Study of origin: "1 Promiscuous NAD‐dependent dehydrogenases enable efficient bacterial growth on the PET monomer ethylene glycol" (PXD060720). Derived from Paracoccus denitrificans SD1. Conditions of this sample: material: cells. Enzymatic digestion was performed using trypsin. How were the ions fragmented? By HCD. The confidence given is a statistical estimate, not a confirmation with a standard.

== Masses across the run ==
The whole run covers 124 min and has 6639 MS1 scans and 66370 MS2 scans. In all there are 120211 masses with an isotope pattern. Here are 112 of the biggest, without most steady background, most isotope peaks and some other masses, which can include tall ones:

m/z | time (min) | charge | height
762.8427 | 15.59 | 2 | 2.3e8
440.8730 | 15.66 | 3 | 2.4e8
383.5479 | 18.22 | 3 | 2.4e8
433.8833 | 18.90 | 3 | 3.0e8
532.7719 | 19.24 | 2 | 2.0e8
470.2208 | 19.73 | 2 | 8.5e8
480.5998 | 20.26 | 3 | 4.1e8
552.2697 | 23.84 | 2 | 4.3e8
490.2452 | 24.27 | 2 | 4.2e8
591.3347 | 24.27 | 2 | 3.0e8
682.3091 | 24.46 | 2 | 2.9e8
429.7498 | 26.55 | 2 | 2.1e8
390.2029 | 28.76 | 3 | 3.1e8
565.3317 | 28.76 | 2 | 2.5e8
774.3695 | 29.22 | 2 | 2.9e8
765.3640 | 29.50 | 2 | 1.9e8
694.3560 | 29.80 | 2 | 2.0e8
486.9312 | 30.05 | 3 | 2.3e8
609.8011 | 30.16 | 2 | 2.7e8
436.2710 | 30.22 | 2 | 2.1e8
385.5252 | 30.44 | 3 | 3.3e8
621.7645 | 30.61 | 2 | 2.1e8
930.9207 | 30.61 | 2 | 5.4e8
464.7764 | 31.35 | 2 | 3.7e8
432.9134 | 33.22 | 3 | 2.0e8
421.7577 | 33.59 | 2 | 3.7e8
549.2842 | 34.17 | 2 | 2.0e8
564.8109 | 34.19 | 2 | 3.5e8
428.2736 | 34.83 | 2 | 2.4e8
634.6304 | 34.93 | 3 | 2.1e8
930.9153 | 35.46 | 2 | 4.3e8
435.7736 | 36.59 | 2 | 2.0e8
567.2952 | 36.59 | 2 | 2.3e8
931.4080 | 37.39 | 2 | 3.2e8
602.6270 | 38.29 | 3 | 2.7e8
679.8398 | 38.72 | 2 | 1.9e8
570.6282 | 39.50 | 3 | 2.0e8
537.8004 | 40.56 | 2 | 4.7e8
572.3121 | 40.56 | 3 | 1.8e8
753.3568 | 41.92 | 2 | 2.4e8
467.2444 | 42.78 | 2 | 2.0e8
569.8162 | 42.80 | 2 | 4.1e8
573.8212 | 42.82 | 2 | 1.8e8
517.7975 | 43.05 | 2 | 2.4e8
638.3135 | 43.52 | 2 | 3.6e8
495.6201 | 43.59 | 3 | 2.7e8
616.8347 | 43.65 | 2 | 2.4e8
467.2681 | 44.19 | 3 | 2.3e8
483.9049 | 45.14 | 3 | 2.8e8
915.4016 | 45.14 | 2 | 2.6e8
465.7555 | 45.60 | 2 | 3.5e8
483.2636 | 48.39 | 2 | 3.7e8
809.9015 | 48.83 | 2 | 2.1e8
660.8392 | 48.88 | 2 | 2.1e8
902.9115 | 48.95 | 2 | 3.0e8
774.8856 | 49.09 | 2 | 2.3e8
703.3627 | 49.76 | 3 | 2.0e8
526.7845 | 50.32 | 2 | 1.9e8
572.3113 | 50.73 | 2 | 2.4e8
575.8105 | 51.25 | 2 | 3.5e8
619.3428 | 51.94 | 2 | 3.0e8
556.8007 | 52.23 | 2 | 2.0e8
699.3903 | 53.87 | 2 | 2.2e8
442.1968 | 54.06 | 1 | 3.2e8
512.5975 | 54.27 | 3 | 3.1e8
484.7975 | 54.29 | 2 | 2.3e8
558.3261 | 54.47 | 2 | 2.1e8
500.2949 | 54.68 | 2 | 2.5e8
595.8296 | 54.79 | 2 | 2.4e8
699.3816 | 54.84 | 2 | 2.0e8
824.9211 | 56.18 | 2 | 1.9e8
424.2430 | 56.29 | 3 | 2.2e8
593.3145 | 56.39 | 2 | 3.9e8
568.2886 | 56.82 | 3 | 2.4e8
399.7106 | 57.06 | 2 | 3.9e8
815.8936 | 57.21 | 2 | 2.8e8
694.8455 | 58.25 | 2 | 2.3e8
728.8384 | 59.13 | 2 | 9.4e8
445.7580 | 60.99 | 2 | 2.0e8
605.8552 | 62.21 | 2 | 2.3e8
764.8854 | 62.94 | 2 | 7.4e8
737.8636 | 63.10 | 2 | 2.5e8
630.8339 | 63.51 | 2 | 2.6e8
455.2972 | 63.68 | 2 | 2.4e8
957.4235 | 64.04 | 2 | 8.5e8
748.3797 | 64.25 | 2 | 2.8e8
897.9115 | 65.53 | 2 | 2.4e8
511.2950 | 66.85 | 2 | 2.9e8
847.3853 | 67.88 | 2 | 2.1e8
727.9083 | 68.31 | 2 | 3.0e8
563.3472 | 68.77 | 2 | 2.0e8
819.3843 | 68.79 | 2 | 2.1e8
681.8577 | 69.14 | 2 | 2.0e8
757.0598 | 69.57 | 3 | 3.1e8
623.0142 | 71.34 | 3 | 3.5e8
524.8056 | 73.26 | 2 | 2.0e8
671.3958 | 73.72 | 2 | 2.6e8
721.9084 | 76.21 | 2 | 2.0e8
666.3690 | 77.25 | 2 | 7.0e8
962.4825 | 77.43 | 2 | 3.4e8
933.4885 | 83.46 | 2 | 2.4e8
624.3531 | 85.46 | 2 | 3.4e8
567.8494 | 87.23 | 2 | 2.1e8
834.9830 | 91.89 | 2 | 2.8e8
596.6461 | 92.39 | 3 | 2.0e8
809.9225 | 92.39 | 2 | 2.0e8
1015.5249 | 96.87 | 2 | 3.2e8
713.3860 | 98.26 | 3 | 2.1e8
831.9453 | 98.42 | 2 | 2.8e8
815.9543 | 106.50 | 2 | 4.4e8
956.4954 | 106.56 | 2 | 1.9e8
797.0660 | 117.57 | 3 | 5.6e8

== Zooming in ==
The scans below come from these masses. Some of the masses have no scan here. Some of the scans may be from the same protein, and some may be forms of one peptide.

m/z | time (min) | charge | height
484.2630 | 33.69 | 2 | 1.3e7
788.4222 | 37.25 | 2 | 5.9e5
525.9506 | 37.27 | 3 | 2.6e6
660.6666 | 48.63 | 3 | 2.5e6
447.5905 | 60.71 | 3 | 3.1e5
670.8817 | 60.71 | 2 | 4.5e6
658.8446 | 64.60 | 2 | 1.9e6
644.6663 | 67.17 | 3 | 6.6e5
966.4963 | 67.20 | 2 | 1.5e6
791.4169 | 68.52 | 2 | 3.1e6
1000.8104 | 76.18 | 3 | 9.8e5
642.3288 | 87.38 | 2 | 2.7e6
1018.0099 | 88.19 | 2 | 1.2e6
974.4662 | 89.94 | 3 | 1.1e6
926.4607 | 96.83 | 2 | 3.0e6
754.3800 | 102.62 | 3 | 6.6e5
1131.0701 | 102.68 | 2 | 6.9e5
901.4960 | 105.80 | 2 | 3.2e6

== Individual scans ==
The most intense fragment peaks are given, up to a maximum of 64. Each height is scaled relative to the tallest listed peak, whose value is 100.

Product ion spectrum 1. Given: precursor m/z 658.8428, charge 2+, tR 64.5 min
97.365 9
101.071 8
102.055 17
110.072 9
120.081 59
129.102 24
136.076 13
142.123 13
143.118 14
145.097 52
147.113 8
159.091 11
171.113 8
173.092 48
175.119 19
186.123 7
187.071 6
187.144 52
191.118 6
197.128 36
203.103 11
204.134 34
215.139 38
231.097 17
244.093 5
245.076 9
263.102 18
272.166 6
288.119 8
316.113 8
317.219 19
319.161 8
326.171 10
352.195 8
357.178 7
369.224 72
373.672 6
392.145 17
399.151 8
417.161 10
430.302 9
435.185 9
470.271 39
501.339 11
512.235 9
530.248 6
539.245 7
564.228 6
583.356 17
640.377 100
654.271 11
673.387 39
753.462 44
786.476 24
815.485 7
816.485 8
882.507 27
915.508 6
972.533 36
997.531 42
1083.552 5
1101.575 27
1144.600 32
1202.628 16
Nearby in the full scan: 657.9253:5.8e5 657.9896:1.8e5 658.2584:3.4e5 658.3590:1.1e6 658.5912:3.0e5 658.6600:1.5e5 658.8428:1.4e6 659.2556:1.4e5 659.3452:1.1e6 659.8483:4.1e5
Ions assigned: imm. E (102.055) | imm. F (120.081) | int LG-CO (143.118) | a2 (145.097) | int LG (171.113) | b2 (173.092) | y1 (175.119) | int LT-CO (187.144) | int LT-H2O (197.128) | int LT (215.139) | int DE (245.076) | int FD (263.102) | y3-NH3 (352.195) | y3 (369.224) | int FDE (392.145) | b4 (435.185) | y4 (470.271) | b5 (564.228) | y5 (583.356) | y6 (640.377) | y7 (753.462) | y8 (882.507) | y9 (997.531) | y10 (1144.600)
Shortlist: {"TAFDELGLTPPR": "high"}
From: Probable sugar-binding periplasmic protein (Pden_2472, A1B4W5)

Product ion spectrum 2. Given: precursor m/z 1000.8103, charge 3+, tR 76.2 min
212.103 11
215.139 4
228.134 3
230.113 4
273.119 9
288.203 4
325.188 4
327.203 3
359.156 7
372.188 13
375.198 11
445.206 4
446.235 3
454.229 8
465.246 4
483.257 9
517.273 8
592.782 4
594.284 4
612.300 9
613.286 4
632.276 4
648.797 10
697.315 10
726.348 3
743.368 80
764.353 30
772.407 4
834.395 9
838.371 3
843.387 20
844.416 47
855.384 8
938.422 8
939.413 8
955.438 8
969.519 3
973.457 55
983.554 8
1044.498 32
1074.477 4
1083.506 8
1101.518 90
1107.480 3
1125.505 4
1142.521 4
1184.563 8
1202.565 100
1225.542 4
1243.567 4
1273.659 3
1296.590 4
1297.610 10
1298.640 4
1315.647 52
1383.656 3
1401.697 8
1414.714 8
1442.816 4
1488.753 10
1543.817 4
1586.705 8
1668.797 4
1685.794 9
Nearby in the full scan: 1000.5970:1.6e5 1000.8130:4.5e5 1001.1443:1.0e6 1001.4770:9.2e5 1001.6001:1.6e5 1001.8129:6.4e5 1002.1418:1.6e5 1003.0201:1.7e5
Ions assigned: int PN (212.103) | int IT (215.139) | a3 (228.134) | int ASA (230.113) | int SAN (273.119) | int PNL (325.188) | int NVI (327.203) | int TGAE (359.156) | y7++ (372.188) | y3 (375.198) | y4 (446.235) | int PNLE (454.229) | b5-H2O (465.246) | b5 (483.257) | y5 (517.273) | y12-H2O++ (592.782) | b6-H2O (594.284) | b6 (612.300) | int PNLENE (697.315) | b7 (726.348) | y7 (743.368) | y8 (844.416) | b8 (855.384) | b9-H2O (938.422) | b9-NH3 (939.413) | y9 (973.457) | y10 (1044.498) | y11-H2O (1083.506) | y11 (1101.518) | b10 (1142.521) | y12-H2O (1184.563) | y12 (1202.565) | b11-H2O (1225.542) | b11 (1243.567) | b12-H2O (1296.590) | y13 (1315.647) | y14 (1414.714) | b15 (1586.705)
Shortlist: {"GTPNLENETWTASANVITGAETPEAAAER": "high"}
From: Probable sugar-binding periplasmic protein (Pden_2472, A1B4W5)

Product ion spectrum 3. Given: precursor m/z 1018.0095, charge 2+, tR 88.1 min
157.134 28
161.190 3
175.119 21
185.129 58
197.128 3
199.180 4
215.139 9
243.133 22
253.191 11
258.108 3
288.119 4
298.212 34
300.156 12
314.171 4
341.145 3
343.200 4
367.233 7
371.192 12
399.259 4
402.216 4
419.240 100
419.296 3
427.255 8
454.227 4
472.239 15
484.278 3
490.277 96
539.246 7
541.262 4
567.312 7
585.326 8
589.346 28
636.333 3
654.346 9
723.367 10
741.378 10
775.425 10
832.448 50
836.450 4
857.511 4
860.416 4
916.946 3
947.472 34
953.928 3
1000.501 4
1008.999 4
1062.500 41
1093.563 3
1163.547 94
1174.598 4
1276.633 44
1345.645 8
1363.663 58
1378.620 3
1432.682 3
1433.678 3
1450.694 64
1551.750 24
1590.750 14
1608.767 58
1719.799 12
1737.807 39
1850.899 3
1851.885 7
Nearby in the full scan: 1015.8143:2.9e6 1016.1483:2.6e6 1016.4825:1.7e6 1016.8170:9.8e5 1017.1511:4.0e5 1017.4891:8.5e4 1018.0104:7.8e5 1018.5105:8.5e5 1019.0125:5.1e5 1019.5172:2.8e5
Ions assigned: a2 (157.134) | y1 (175.119) | b2 (185.129) | int LT-H2O (197.128) | int LT (215.139) | int IE (243.133) | int EGT (288.119) | b3 (298.212) | int IEG (300.156) | a4 (399.259) | y3-NH3 (402.216) | y3 (419.240) | b4 (427.255) | b5 (484.278) | y4 (490.277) | b6-H2O (567.312) | b6 (585.326) | y5 (589.346) | b7-H2O (654.346) | b8-H2O (741.378) | y6 (775.425) | y7 (832.448) | y17-H2O++ (916.946) | y8 (947.472) | prec-H2O++ (1008.999) | y9 (1062.500) | y10 (1163.547) | y11 (1276.633) | y12-H2O (1345.645) | y12 (1363.663) | y13-H2O (1432.682) | y13-NH3 (1433.678) | y13 (1450.694) | y14 (1551.750) | y15-H2O (1590.750) | y15 (1608.767) | y16-H2O (1719.799) | y16 (1737.807) | y17 (1850.899)
Shortlist: {"ALIEGTSSLTDDGWVAPFR": "high"}
From: Probable sugar-binding periplasmic protein (Pden_2472, A1B4W5)

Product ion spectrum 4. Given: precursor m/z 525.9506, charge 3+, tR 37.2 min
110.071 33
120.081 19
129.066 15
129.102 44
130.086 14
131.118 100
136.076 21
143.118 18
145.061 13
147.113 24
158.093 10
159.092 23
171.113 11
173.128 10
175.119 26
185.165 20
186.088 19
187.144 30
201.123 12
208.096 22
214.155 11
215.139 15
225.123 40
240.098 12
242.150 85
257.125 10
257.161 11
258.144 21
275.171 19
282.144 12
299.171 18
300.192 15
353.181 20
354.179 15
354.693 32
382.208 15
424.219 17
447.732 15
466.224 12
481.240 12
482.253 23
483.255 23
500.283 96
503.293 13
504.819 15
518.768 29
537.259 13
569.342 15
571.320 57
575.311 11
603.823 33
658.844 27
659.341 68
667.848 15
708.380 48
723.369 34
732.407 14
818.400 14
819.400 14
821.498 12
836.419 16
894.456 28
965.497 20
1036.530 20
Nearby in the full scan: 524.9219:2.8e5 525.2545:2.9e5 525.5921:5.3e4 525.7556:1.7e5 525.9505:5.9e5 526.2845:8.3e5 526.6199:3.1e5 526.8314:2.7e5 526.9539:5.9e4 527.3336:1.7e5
Ions assigned: imm. H (110.071) | y1-H2O (129.102) | y1-NH3 (130.086) | int GL-CO (143.118) | y1 (147.113) | int QG-CO (158.093) | imm. W (159.092) | int GL (171.113) | int QG (186.088) | a2 (214.155) | b2-NH3 (225.123) | b2 (242.150) | int QQ (257.125) | y2-H2O (257.161) | y2-NH3 (258.144) | y2 (275.171) | int QGL (299.171) | b3-NH3 (353.181) | int PQQ (354.179) | y6++ (354.693) | y7++ (447.732) | y8++ (483.255) | y4 (500.283) | y9++ (518.768) | y5 (571.320) | y10++ (575.311) | y11++ (603.823) | y12-NH3++ (659.341) | y12++ (667.848) | y6 (708.380) | y13-NH3++ (723.369) | y7 (894.456) | y8 (965.497) | y9 (1036.530)
Shortlist: {"LQQGLAAWHAPQQK": "high"}
From: Probable sugar-binding periplasmic protein (Pden_2472, A1B4W5)

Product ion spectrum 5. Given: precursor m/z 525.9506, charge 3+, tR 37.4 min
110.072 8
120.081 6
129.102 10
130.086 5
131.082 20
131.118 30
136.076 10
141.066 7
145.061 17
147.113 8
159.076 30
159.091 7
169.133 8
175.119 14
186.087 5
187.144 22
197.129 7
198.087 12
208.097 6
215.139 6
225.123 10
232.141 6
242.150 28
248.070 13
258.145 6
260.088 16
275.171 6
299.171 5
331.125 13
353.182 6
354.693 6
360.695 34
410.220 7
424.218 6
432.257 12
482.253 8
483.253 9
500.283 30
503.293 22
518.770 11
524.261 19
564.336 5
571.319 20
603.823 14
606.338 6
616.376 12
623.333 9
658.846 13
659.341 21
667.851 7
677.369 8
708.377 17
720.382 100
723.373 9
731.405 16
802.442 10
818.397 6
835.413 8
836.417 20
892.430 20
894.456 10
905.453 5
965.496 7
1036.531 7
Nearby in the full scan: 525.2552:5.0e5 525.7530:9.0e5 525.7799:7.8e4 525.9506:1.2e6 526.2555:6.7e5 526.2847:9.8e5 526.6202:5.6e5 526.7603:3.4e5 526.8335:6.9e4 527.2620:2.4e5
Same precursor as scan 4 and at about the same time. Recurring here: that scan's y6++, y7, y8, y8++, y9, y9++, y11++ and y12++.
Ions assigned: imm. H (110.072) | y1-H2O (129.102) | y1-NH3 (130.086) | y1 (147.113) | imm. W (159.091) | b2-NH3 (225.123) | b2 (242.150) | y2-NH3 (258.145) | y2 (275.171) | int QGL (299.171) | b3-NH3 (353.182) | y6++ (354.693) | y8++ (483.253) | y4 (500.283) | y9++ (518.770) | y5 (571.319) | y11++ (603.823) | y12-NH3++ (659.341) | y12++ (667.851) | y6 (708.377) | y13-NH3++ (723.373) | y7 (894.456) | y8 (965.496) | y9 (1036.531)
Shortlist: {"LQQGLAAWHAPQQK": "high"}
From: Probable sugar-binding periplasmic protein (Pden_2472, A1B4W5)
Further peaks fit a co-eluting peptide: ASGDPVYWR, 2+, precursor 525.75. Ions: b2 (159.076) | y1 (175.119) | b4 (331.125) | y3 (524.261) | y4 (623.333) | y5 (720.382) | y6 (835.413) | y7 (892.430)

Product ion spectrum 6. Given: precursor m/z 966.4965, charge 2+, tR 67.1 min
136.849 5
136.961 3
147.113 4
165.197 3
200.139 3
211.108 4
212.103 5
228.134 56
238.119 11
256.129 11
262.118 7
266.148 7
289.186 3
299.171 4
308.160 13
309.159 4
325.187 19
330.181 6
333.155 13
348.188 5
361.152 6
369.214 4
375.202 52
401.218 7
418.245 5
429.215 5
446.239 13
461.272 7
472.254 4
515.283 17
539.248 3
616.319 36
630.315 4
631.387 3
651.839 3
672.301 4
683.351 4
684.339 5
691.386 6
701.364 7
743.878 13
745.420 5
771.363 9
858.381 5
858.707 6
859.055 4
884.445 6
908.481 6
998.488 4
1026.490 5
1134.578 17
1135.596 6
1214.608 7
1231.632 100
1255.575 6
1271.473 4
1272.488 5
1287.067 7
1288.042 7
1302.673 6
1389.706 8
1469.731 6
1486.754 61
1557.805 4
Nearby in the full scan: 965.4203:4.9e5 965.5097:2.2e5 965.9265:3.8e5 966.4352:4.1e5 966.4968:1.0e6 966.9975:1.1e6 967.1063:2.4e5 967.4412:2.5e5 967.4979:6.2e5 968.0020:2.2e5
Ions assigned: y1 (147.113) | a2 (200.139) | b2-NH3 (211.108) | b2 (228.134) | int APS-H2O (238.119) | int APS (256.129) | int NF (262.118) | int APP (266.148) | y3-H2O (330.181) | int NFA (333.155) | y3 (348.188) | b3 (375.202) | a4 (418.245) | b4-NH3 (429.215) | b4 (446.239) | y4 (461.272) | y11++ (616.319) | y12++ (651.839) | int PPEYNA (672.301) | b7-H2O (683.351) | b7-NH3 (684.339) | b7 (701.364) | y14++ (743.878) | y7 (745.420) | y8 (908.481) | y10 (1134.578) | y11-NH3 (1214.608) | y11 (1231.632) | y12 (1302.673) | y13 (1389.706) | y14-NH3 (1469.731) | y14 (1486.754) | y15 (1557.805)
Shortlist: {"INFAPSAPPEYNAVLNSK": "high"}
From: Probable sugar-binding periplasmic protein (Pden_2472, A1B4W5)

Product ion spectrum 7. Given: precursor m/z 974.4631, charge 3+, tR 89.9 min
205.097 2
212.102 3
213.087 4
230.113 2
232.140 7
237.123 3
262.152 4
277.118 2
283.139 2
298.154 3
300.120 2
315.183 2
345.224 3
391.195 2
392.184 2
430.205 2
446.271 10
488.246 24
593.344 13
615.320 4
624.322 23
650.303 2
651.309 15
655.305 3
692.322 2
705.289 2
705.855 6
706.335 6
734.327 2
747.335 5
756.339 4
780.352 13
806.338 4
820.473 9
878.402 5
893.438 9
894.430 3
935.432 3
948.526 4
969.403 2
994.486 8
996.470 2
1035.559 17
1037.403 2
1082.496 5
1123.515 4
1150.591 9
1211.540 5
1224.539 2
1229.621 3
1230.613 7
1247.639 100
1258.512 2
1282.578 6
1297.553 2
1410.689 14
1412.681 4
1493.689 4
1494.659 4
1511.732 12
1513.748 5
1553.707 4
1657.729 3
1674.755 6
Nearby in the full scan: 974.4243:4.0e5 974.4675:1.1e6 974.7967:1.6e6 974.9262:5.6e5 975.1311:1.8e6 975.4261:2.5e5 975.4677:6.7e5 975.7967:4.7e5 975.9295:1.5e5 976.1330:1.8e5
Ions assigned: int GF (205.097) | int QT-H2O (212.102) | int PD (213.087) | int QT (230.113) | y2 (232.140) | int FE (277.118) | b2-NH3 (298.154) | int PDS (300.120) | b2 (315.183) | y3 (345.224) | int DYL (392.184) | b3 (430.205) | y4 (446.271) | y5 (593.344) | y11-H2O++ (615.320) | y11++ (624.322) | int PDSQNL (655.305) | y12++ (705.855) | b13-H2O++ (747.335) | b13++ (756.339) | y7 (820.473) | b7 (878.402) | b8 (935.432) | y8 (948.526) | y9 (1035.559) | b9 (1082.496) | y10 (1150.591) | b10 (1211.540) | y11-H2O (1229.621) | y11-NH3 (1230.613) | y11 (1247.639) | b11 (1282.578) | y12 (1410.689) | b13-H2O (1493.689) | b13-NH3 (1494.659) | y13 (1511.732) | b14-NH3 (1657.729) | b14 (1674.755)
Shortlist: {"WKDYLGDGFEAQTYPDSQNLFTLGR": "high"}
From: Probable sugar-binding periplasmic protein (Pden_2472, A1B4W5)

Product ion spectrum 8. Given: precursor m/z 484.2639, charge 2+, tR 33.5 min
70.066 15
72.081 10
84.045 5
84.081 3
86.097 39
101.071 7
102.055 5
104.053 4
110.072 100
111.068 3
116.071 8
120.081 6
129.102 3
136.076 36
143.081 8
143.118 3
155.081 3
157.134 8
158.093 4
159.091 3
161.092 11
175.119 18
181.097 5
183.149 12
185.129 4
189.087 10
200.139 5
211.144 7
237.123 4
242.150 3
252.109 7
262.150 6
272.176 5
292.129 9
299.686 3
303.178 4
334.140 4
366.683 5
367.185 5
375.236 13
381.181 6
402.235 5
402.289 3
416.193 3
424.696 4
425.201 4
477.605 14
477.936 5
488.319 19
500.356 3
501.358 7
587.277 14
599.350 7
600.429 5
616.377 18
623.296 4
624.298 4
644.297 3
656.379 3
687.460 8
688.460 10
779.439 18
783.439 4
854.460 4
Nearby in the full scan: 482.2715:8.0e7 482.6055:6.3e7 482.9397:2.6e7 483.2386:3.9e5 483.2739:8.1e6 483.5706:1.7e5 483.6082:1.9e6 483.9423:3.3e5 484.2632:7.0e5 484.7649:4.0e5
Ions assigned: imm. Q-NH3 (84.045) | imm. L/I (86.097) | imm. Q (101.071) | imm. Y (136.076) | y1-NH3 (158.093) | a2 (161.092) | y1 (175.119) | b2 (189.087) | y2 (262.150) | y5-H2O++ (299.686) | b3-H2O (334.140) | y3 (375.236) | y4 (488.319) | y5-NH3 (599.350) | y5 (616.377) | y6 (779.439)
Shortlist: {"STYQILSR": "high"}
From: Probable sugar-binding periplasmic protein (Pden_2472, A1B4W5)

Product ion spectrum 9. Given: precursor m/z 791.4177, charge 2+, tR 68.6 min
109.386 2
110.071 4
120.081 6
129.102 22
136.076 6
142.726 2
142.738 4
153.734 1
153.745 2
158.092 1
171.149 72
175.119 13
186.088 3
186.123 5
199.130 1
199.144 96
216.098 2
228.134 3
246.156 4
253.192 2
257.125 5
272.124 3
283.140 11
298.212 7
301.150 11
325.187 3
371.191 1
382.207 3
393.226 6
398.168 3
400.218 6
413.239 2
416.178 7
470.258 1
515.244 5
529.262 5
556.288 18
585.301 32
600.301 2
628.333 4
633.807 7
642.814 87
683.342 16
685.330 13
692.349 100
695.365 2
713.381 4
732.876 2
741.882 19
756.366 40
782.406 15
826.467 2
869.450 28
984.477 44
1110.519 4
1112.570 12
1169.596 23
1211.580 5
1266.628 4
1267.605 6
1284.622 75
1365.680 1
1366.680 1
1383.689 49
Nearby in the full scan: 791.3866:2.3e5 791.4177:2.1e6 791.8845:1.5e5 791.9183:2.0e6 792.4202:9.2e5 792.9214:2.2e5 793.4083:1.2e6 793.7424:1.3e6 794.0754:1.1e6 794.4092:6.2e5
Ions assigned: -
Shortlist: unidentified

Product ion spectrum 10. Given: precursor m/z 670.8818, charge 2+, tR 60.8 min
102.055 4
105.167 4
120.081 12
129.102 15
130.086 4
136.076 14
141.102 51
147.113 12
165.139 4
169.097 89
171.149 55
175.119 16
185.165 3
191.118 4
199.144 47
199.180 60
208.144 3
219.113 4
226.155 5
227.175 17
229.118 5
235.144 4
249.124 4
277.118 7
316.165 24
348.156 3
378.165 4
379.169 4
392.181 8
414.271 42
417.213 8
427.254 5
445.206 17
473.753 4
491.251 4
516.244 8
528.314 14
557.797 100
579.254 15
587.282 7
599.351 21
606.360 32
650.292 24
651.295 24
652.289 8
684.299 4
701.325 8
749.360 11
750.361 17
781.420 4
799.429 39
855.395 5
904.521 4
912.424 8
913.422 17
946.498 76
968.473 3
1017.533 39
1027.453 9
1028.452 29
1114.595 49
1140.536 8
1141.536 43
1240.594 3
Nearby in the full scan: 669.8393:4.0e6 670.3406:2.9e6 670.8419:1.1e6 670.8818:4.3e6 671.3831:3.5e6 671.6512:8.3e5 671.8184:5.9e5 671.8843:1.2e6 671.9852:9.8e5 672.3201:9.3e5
Ions assigned: imm. E (102.055) | imm. F (120.081) | y1-H2O (129.102) | y1-NH3 (130.086) | int PA-CO (141.102) | y1 (147.113) | int PA (169.097) | int AF-CO (191.118) | a2 (199.180) | int AF (219.113) | b2 (227.175) | int FE-CO (249.124) | int FE (277.118) | int PAF (316.165) | int AFE (348.156) | y4 (414.271) | int PAFE (445.206) | y9++ (473.753) | int PAFEA (516.244) | y5 (528.314) | y11++ (557.797) | int PAFEAA (587.282) | y6 (599.351) | y8-H2O (781.420) | y8 (799.429) | y9 (946.498) | y10 (1017.533) | y11 (1114.595)
Shortlist: {"IIPAFEAANPGIK": "high"}
From: Probable sugar-binding periplasmic protein (Pden_2472, A1B4W5)
Further peaks fit a co-eluting peptide: VVLDYVAGMTDR, 2+, precursor 669.84. Ions: y1 (175.119) | b2 (199.144) | b4 (427.254) | y5 (579.254) | y6 (650.292) | y7 (749.360) | y8 (912.424) | y9 (1027.453) | y10 (1140.536)

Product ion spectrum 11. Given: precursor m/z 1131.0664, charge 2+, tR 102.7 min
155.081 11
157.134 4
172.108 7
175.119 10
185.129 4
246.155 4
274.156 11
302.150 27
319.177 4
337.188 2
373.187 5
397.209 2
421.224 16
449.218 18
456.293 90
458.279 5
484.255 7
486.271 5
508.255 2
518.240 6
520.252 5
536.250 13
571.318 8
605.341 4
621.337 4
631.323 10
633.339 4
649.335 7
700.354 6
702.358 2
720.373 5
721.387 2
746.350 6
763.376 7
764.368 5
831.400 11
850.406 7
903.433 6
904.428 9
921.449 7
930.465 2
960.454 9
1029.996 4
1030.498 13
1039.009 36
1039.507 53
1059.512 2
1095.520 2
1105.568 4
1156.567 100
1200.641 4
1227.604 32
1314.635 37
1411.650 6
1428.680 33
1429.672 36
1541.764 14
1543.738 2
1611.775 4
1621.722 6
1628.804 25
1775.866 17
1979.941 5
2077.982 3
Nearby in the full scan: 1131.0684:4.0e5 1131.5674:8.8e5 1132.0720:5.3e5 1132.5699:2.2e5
Ions assigned: int PG (155.081) | a2 (157.134) | y1 (175.119) | b2 (185.129) | y2 (246.155) | int PGF (302.150) | int APVE (397.209) | int PGFF (449.218) | y4 (456.293) | a5 (458.279) | b5 (486.271) | int PGFFS (536.250) | y5 (571.318) | a6 (605.341) | b6 (633.339) | int PGFFSL (649.335) | b7-H2O (702.358) | b7 (720.373) | y7 (831.400) | b9-NH3 (930.465) | y8 (960.454) | y19-H2O++ (1029.996) | y19-NH3++ (1030.498) | y19++ (1039.009) | y19++ M+1 (1039.507) | y9 (1059.512) | b11 (1105.568) | y10 (1156.567) | y11 (1227.604) | y12 (1314.635) | y13-NH3 (1411.650) | y13 (1428.680) | y13 M+1 (1429.672) | y14 (1541.764) | y15-NH3 (1611.775) | y15 (1628.804) | y16 (1775.866) | y18 (1979.941)
Shortlist: {"ALPGFFSLNSAPVEMEDPLAR": "high"}
From: Probable sugar-binding periplasmic protein (Pden_2472, A1B4W5)

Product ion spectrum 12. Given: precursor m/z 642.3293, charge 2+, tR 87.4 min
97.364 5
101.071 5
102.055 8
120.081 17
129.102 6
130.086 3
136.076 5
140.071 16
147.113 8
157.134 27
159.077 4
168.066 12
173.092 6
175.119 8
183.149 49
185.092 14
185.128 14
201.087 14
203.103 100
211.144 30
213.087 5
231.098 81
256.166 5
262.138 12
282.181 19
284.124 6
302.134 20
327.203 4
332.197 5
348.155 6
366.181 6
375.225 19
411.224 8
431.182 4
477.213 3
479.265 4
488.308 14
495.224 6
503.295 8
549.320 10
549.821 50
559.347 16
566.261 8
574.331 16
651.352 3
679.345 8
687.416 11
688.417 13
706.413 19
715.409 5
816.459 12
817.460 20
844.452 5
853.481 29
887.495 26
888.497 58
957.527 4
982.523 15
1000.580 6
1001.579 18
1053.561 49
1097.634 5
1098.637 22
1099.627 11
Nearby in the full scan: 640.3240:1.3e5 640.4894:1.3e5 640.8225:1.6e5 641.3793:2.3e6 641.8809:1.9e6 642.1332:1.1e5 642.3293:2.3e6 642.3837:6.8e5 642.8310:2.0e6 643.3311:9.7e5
Ions assigned: imm. E (102.055) | imm. F (120.081) | y1-H2O (129.102) | y1-NH3 (130.086) | y1 (147.113) | int EA-CO (173.092) | int EA (201.087) | a2 (203.103) | b2-H2O (213.087) | b2 (231.098) | y2 (262.138) | b3-H2O (284.124) | b3 (302.134) | int FAL (332.197) | int AEF (348.155) | int FFA (366.181) | y3 (375.225) | b4 (431.182) | int FFAL (479.265) | y4 (488.308) | int AEFF (495.224) | y5 (559.347) | y6 (706.413) | y7 (853.481) | y8 (982.523) | y9 (1053.561)
Shortlist: {"TEAEFFALLDK": "high"}
From: Probable sugar-binding periplasmic protein (Pden_2472, A1B4W5)
Further peaks fit a co-eluting peptide: ALPLAELAQLSR, 2+, precursor 641.38. Ions: y1 (175.119) | b2 (185.128) | b3 (282.181) | y4 (503.295) | y5 (574.331) | y6 (687.416) | y7 (816.459) | y8 (887.495) | y9 (1000.580) | y10 (1097.634)

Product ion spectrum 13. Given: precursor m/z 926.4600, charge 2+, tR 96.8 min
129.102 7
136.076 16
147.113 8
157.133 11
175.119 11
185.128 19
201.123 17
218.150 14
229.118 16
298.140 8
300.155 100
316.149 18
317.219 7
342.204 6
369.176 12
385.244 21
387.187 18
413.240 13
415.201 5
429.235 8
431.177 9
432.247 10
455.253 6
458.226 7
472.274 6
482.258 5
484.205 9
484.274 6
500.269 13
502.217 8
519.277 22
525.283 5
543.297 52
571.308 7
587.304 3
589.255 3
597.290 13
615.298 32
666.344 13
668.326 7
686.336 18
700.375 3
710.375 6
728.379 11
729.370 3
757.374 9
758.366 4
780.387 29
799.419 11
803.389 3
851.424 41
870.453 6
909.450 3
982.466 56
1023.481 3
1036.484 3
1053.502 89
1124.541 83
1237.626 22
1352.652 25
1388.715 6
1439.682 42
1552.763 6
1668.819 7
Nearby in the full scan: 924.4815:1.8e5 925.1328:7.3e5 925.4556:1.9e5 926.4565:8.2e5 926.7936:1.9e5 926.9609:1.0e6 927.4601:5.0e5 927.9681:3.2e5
Ions assigned: y1-H2O (129.102) | y1 (147.113) | a2 (157.133) | b2 (185.128) | y2-NH3 (201.123) | y2 (218.150) | int DL (229.118) | int DLS-H2O (298.140) | b3 (300.155) | int DLS (316.149) | y3 (317.219) | a4 (385.244) | int ADLS (387.187) | b4 (413.240) | int LSDL (429.235) | int DLSD (431.177) | y4 (432.247) | a5 (472.274) | b5-H2O (482.258) | b5 (500.269) | y5 (519.277) | a6 (587.304) | b6-H2O (597.290) | b6 (615.298) | y6 (666.344) | b7-H2O (710.375) | b7 (728.379) | y7 (780.387) | b8 (799.419) | y8 (851.424) | b9 (870.453) | y9 (982.466) | y10-NH3 (1036.484) | y10 (1053.502) | y11 (1124.541) | y12 (1237.626) | y13 (1352.652) | y14 (1439.682) | y15 (1552.763)
Shortlist: {"LADLSDLAAMANFSDVAK": "high"}
From: Probable sugar-binding periplasmic protein (Pden_2472, A1B4W5)

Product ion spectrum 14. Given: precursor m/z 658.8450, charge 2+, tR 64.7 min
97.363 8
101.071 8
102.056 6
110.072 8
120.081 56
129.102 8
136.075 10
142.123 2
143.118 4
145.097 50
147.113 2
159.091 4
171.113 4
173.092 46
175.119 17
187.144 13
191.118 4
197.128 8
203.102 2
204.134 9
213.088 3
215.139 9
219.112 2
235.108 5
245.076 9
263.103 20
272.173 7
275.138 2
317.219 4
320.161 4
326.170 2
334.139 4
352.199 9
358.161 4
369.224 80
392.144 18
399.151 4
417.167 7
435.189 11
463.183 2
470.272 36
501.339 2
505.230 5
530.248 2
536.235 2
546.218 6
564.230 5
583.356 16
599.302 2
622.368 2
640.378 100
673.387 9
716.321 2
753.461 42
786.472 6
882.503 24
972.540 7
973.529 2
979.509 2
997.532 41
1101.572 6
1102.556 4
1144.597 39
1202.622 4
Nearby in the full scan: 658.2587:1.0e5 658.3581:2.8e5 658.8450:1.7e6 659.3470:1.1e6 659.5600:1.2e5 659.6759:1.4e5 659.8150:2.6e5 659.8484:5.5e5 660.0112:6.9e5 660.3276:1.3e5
Same precursor as scan 1 and at about the same time. The peaks in common include scan 1's y3, y4, y5, y6, y7, y8, y9 and y10.
Ions assigned: imm. E (102.056) | imm. F (120.081) | int LG-CO (143.118) | a2 (145.097) | int LG (171.113) | b2 (173.092) | y1 (175.119) | int LT-CO (187.144) | int AF-CO (191.118) | int LT-H2O (197.128) | int LT (215.139) | int AF (219.112) | int FD-CO (235.108) | int DE (245.076) | int FD (263.103) | y2 (272.173) | b3 (320.161) | int AFD (334.139) | y3-NH3 (352.199) | int DEL (358.161) | y3 (369.224) | int FDE (392.144) | b4 (435.189) | int AFDE (463.183) | y4 (470.272) | int FDEL (505.230) | a5 (536.235) | b5-H2O (546.218) | b5 (564.230) | y5 (583.356) | y6-H2O (622.368) | y6 (640.378) | b7-H2O (716.321) | y7 (753.461) | y8 (882.503) | y9 (997.532) | y10 (1144.597)
Shortlist: {"TAFDELGLTPPR": "high"}
From: Probable sugar-binding periplasmic protein (Pden_2472, A1B4W5)

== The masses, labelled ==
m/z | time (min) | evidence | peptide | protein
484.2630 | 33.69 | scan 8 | STYQILSR | Probable sugar-binding periplasmic protein (A1B4W5)
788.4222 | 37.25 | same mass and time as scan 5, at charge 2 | LQQGLAAWHAPQQK | Probable sugar-binding periplasmic protein (A1B4W5)
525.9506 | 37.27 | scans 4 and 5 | LQQGLAAWHAPQQK | Probable sugar-binding periplasmic protein (A1B4W5)
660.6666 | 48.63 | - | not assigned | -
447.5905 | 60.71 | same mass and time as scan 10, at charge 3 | IIPAFEAANPGIK | Probable sugar-binding periplasmic protein (A1B4W5)
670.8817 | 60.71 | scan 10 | IIPAFEAANPGIK | Probable sugar-binding periplasmic protein (A1B4W5)
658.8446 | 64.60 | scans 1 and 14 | TAFDELGLTPPR | Probable sugar-binding periplasmic protein (A1B4W5)
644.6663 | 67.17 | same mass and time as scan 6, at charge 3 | INFAPSAPPEYNAVLNSK | Probable sugar-binding periplasmic protein (A1B4W5)
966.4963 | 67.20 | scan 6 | INFAPSAPPEYNAVLNSK | Probable sugar-binding periplasmic protein (A1B4W5)
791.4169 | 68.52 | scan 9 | not assigned | -
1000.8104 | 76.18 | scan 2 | GTPNLENETWTASANVITGAETPEAAAER | Probable sugar-binding periplasmic protein (A1B4W5)
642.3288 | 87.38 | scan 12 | TEAEFFALLDK | Probable sugar-binding periplasmic protein (A1B4W5)
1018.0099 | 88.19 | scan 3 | ALIEGTSSLTDDGWVAPFR | Probable sugar-binding periplasmic protein (A1B4W5)
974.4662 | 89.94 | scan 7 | WKDYLGDGFEAQTYPDSQNLFTLGR | Probable sugar-binding periplasmic protein (A1B4W5)
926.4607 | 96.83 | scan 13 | LADLSDLAAMANFSDVAK | Probable sugar-binding periplasmic protein (A1B4W5)
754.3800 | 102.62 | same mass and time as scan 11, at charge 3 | ALPGFFSLNSAPVEMEDPLAR | Probable sugar-binding periplasmic protein (A1B4W5)
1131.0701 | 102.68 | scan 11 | ALPGFFSLNSAPVEMEDPLAR | Probable sugar-binding periplasmic protein (A1B4W5)
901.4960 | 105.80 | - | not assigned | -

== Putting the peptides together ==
- Scans 1, 2, 3, 4, 5, 6, 7, 8, 10, 11, 12, 13 and 14: 11 peptides of Probable sugar-binding periplasmic protein (Pden_2472, A1B4W5). These scans cover residues 43-73, 100-117, 145-167, 208-226, 231-255, 334-354 and 369-419 of its 419 residues.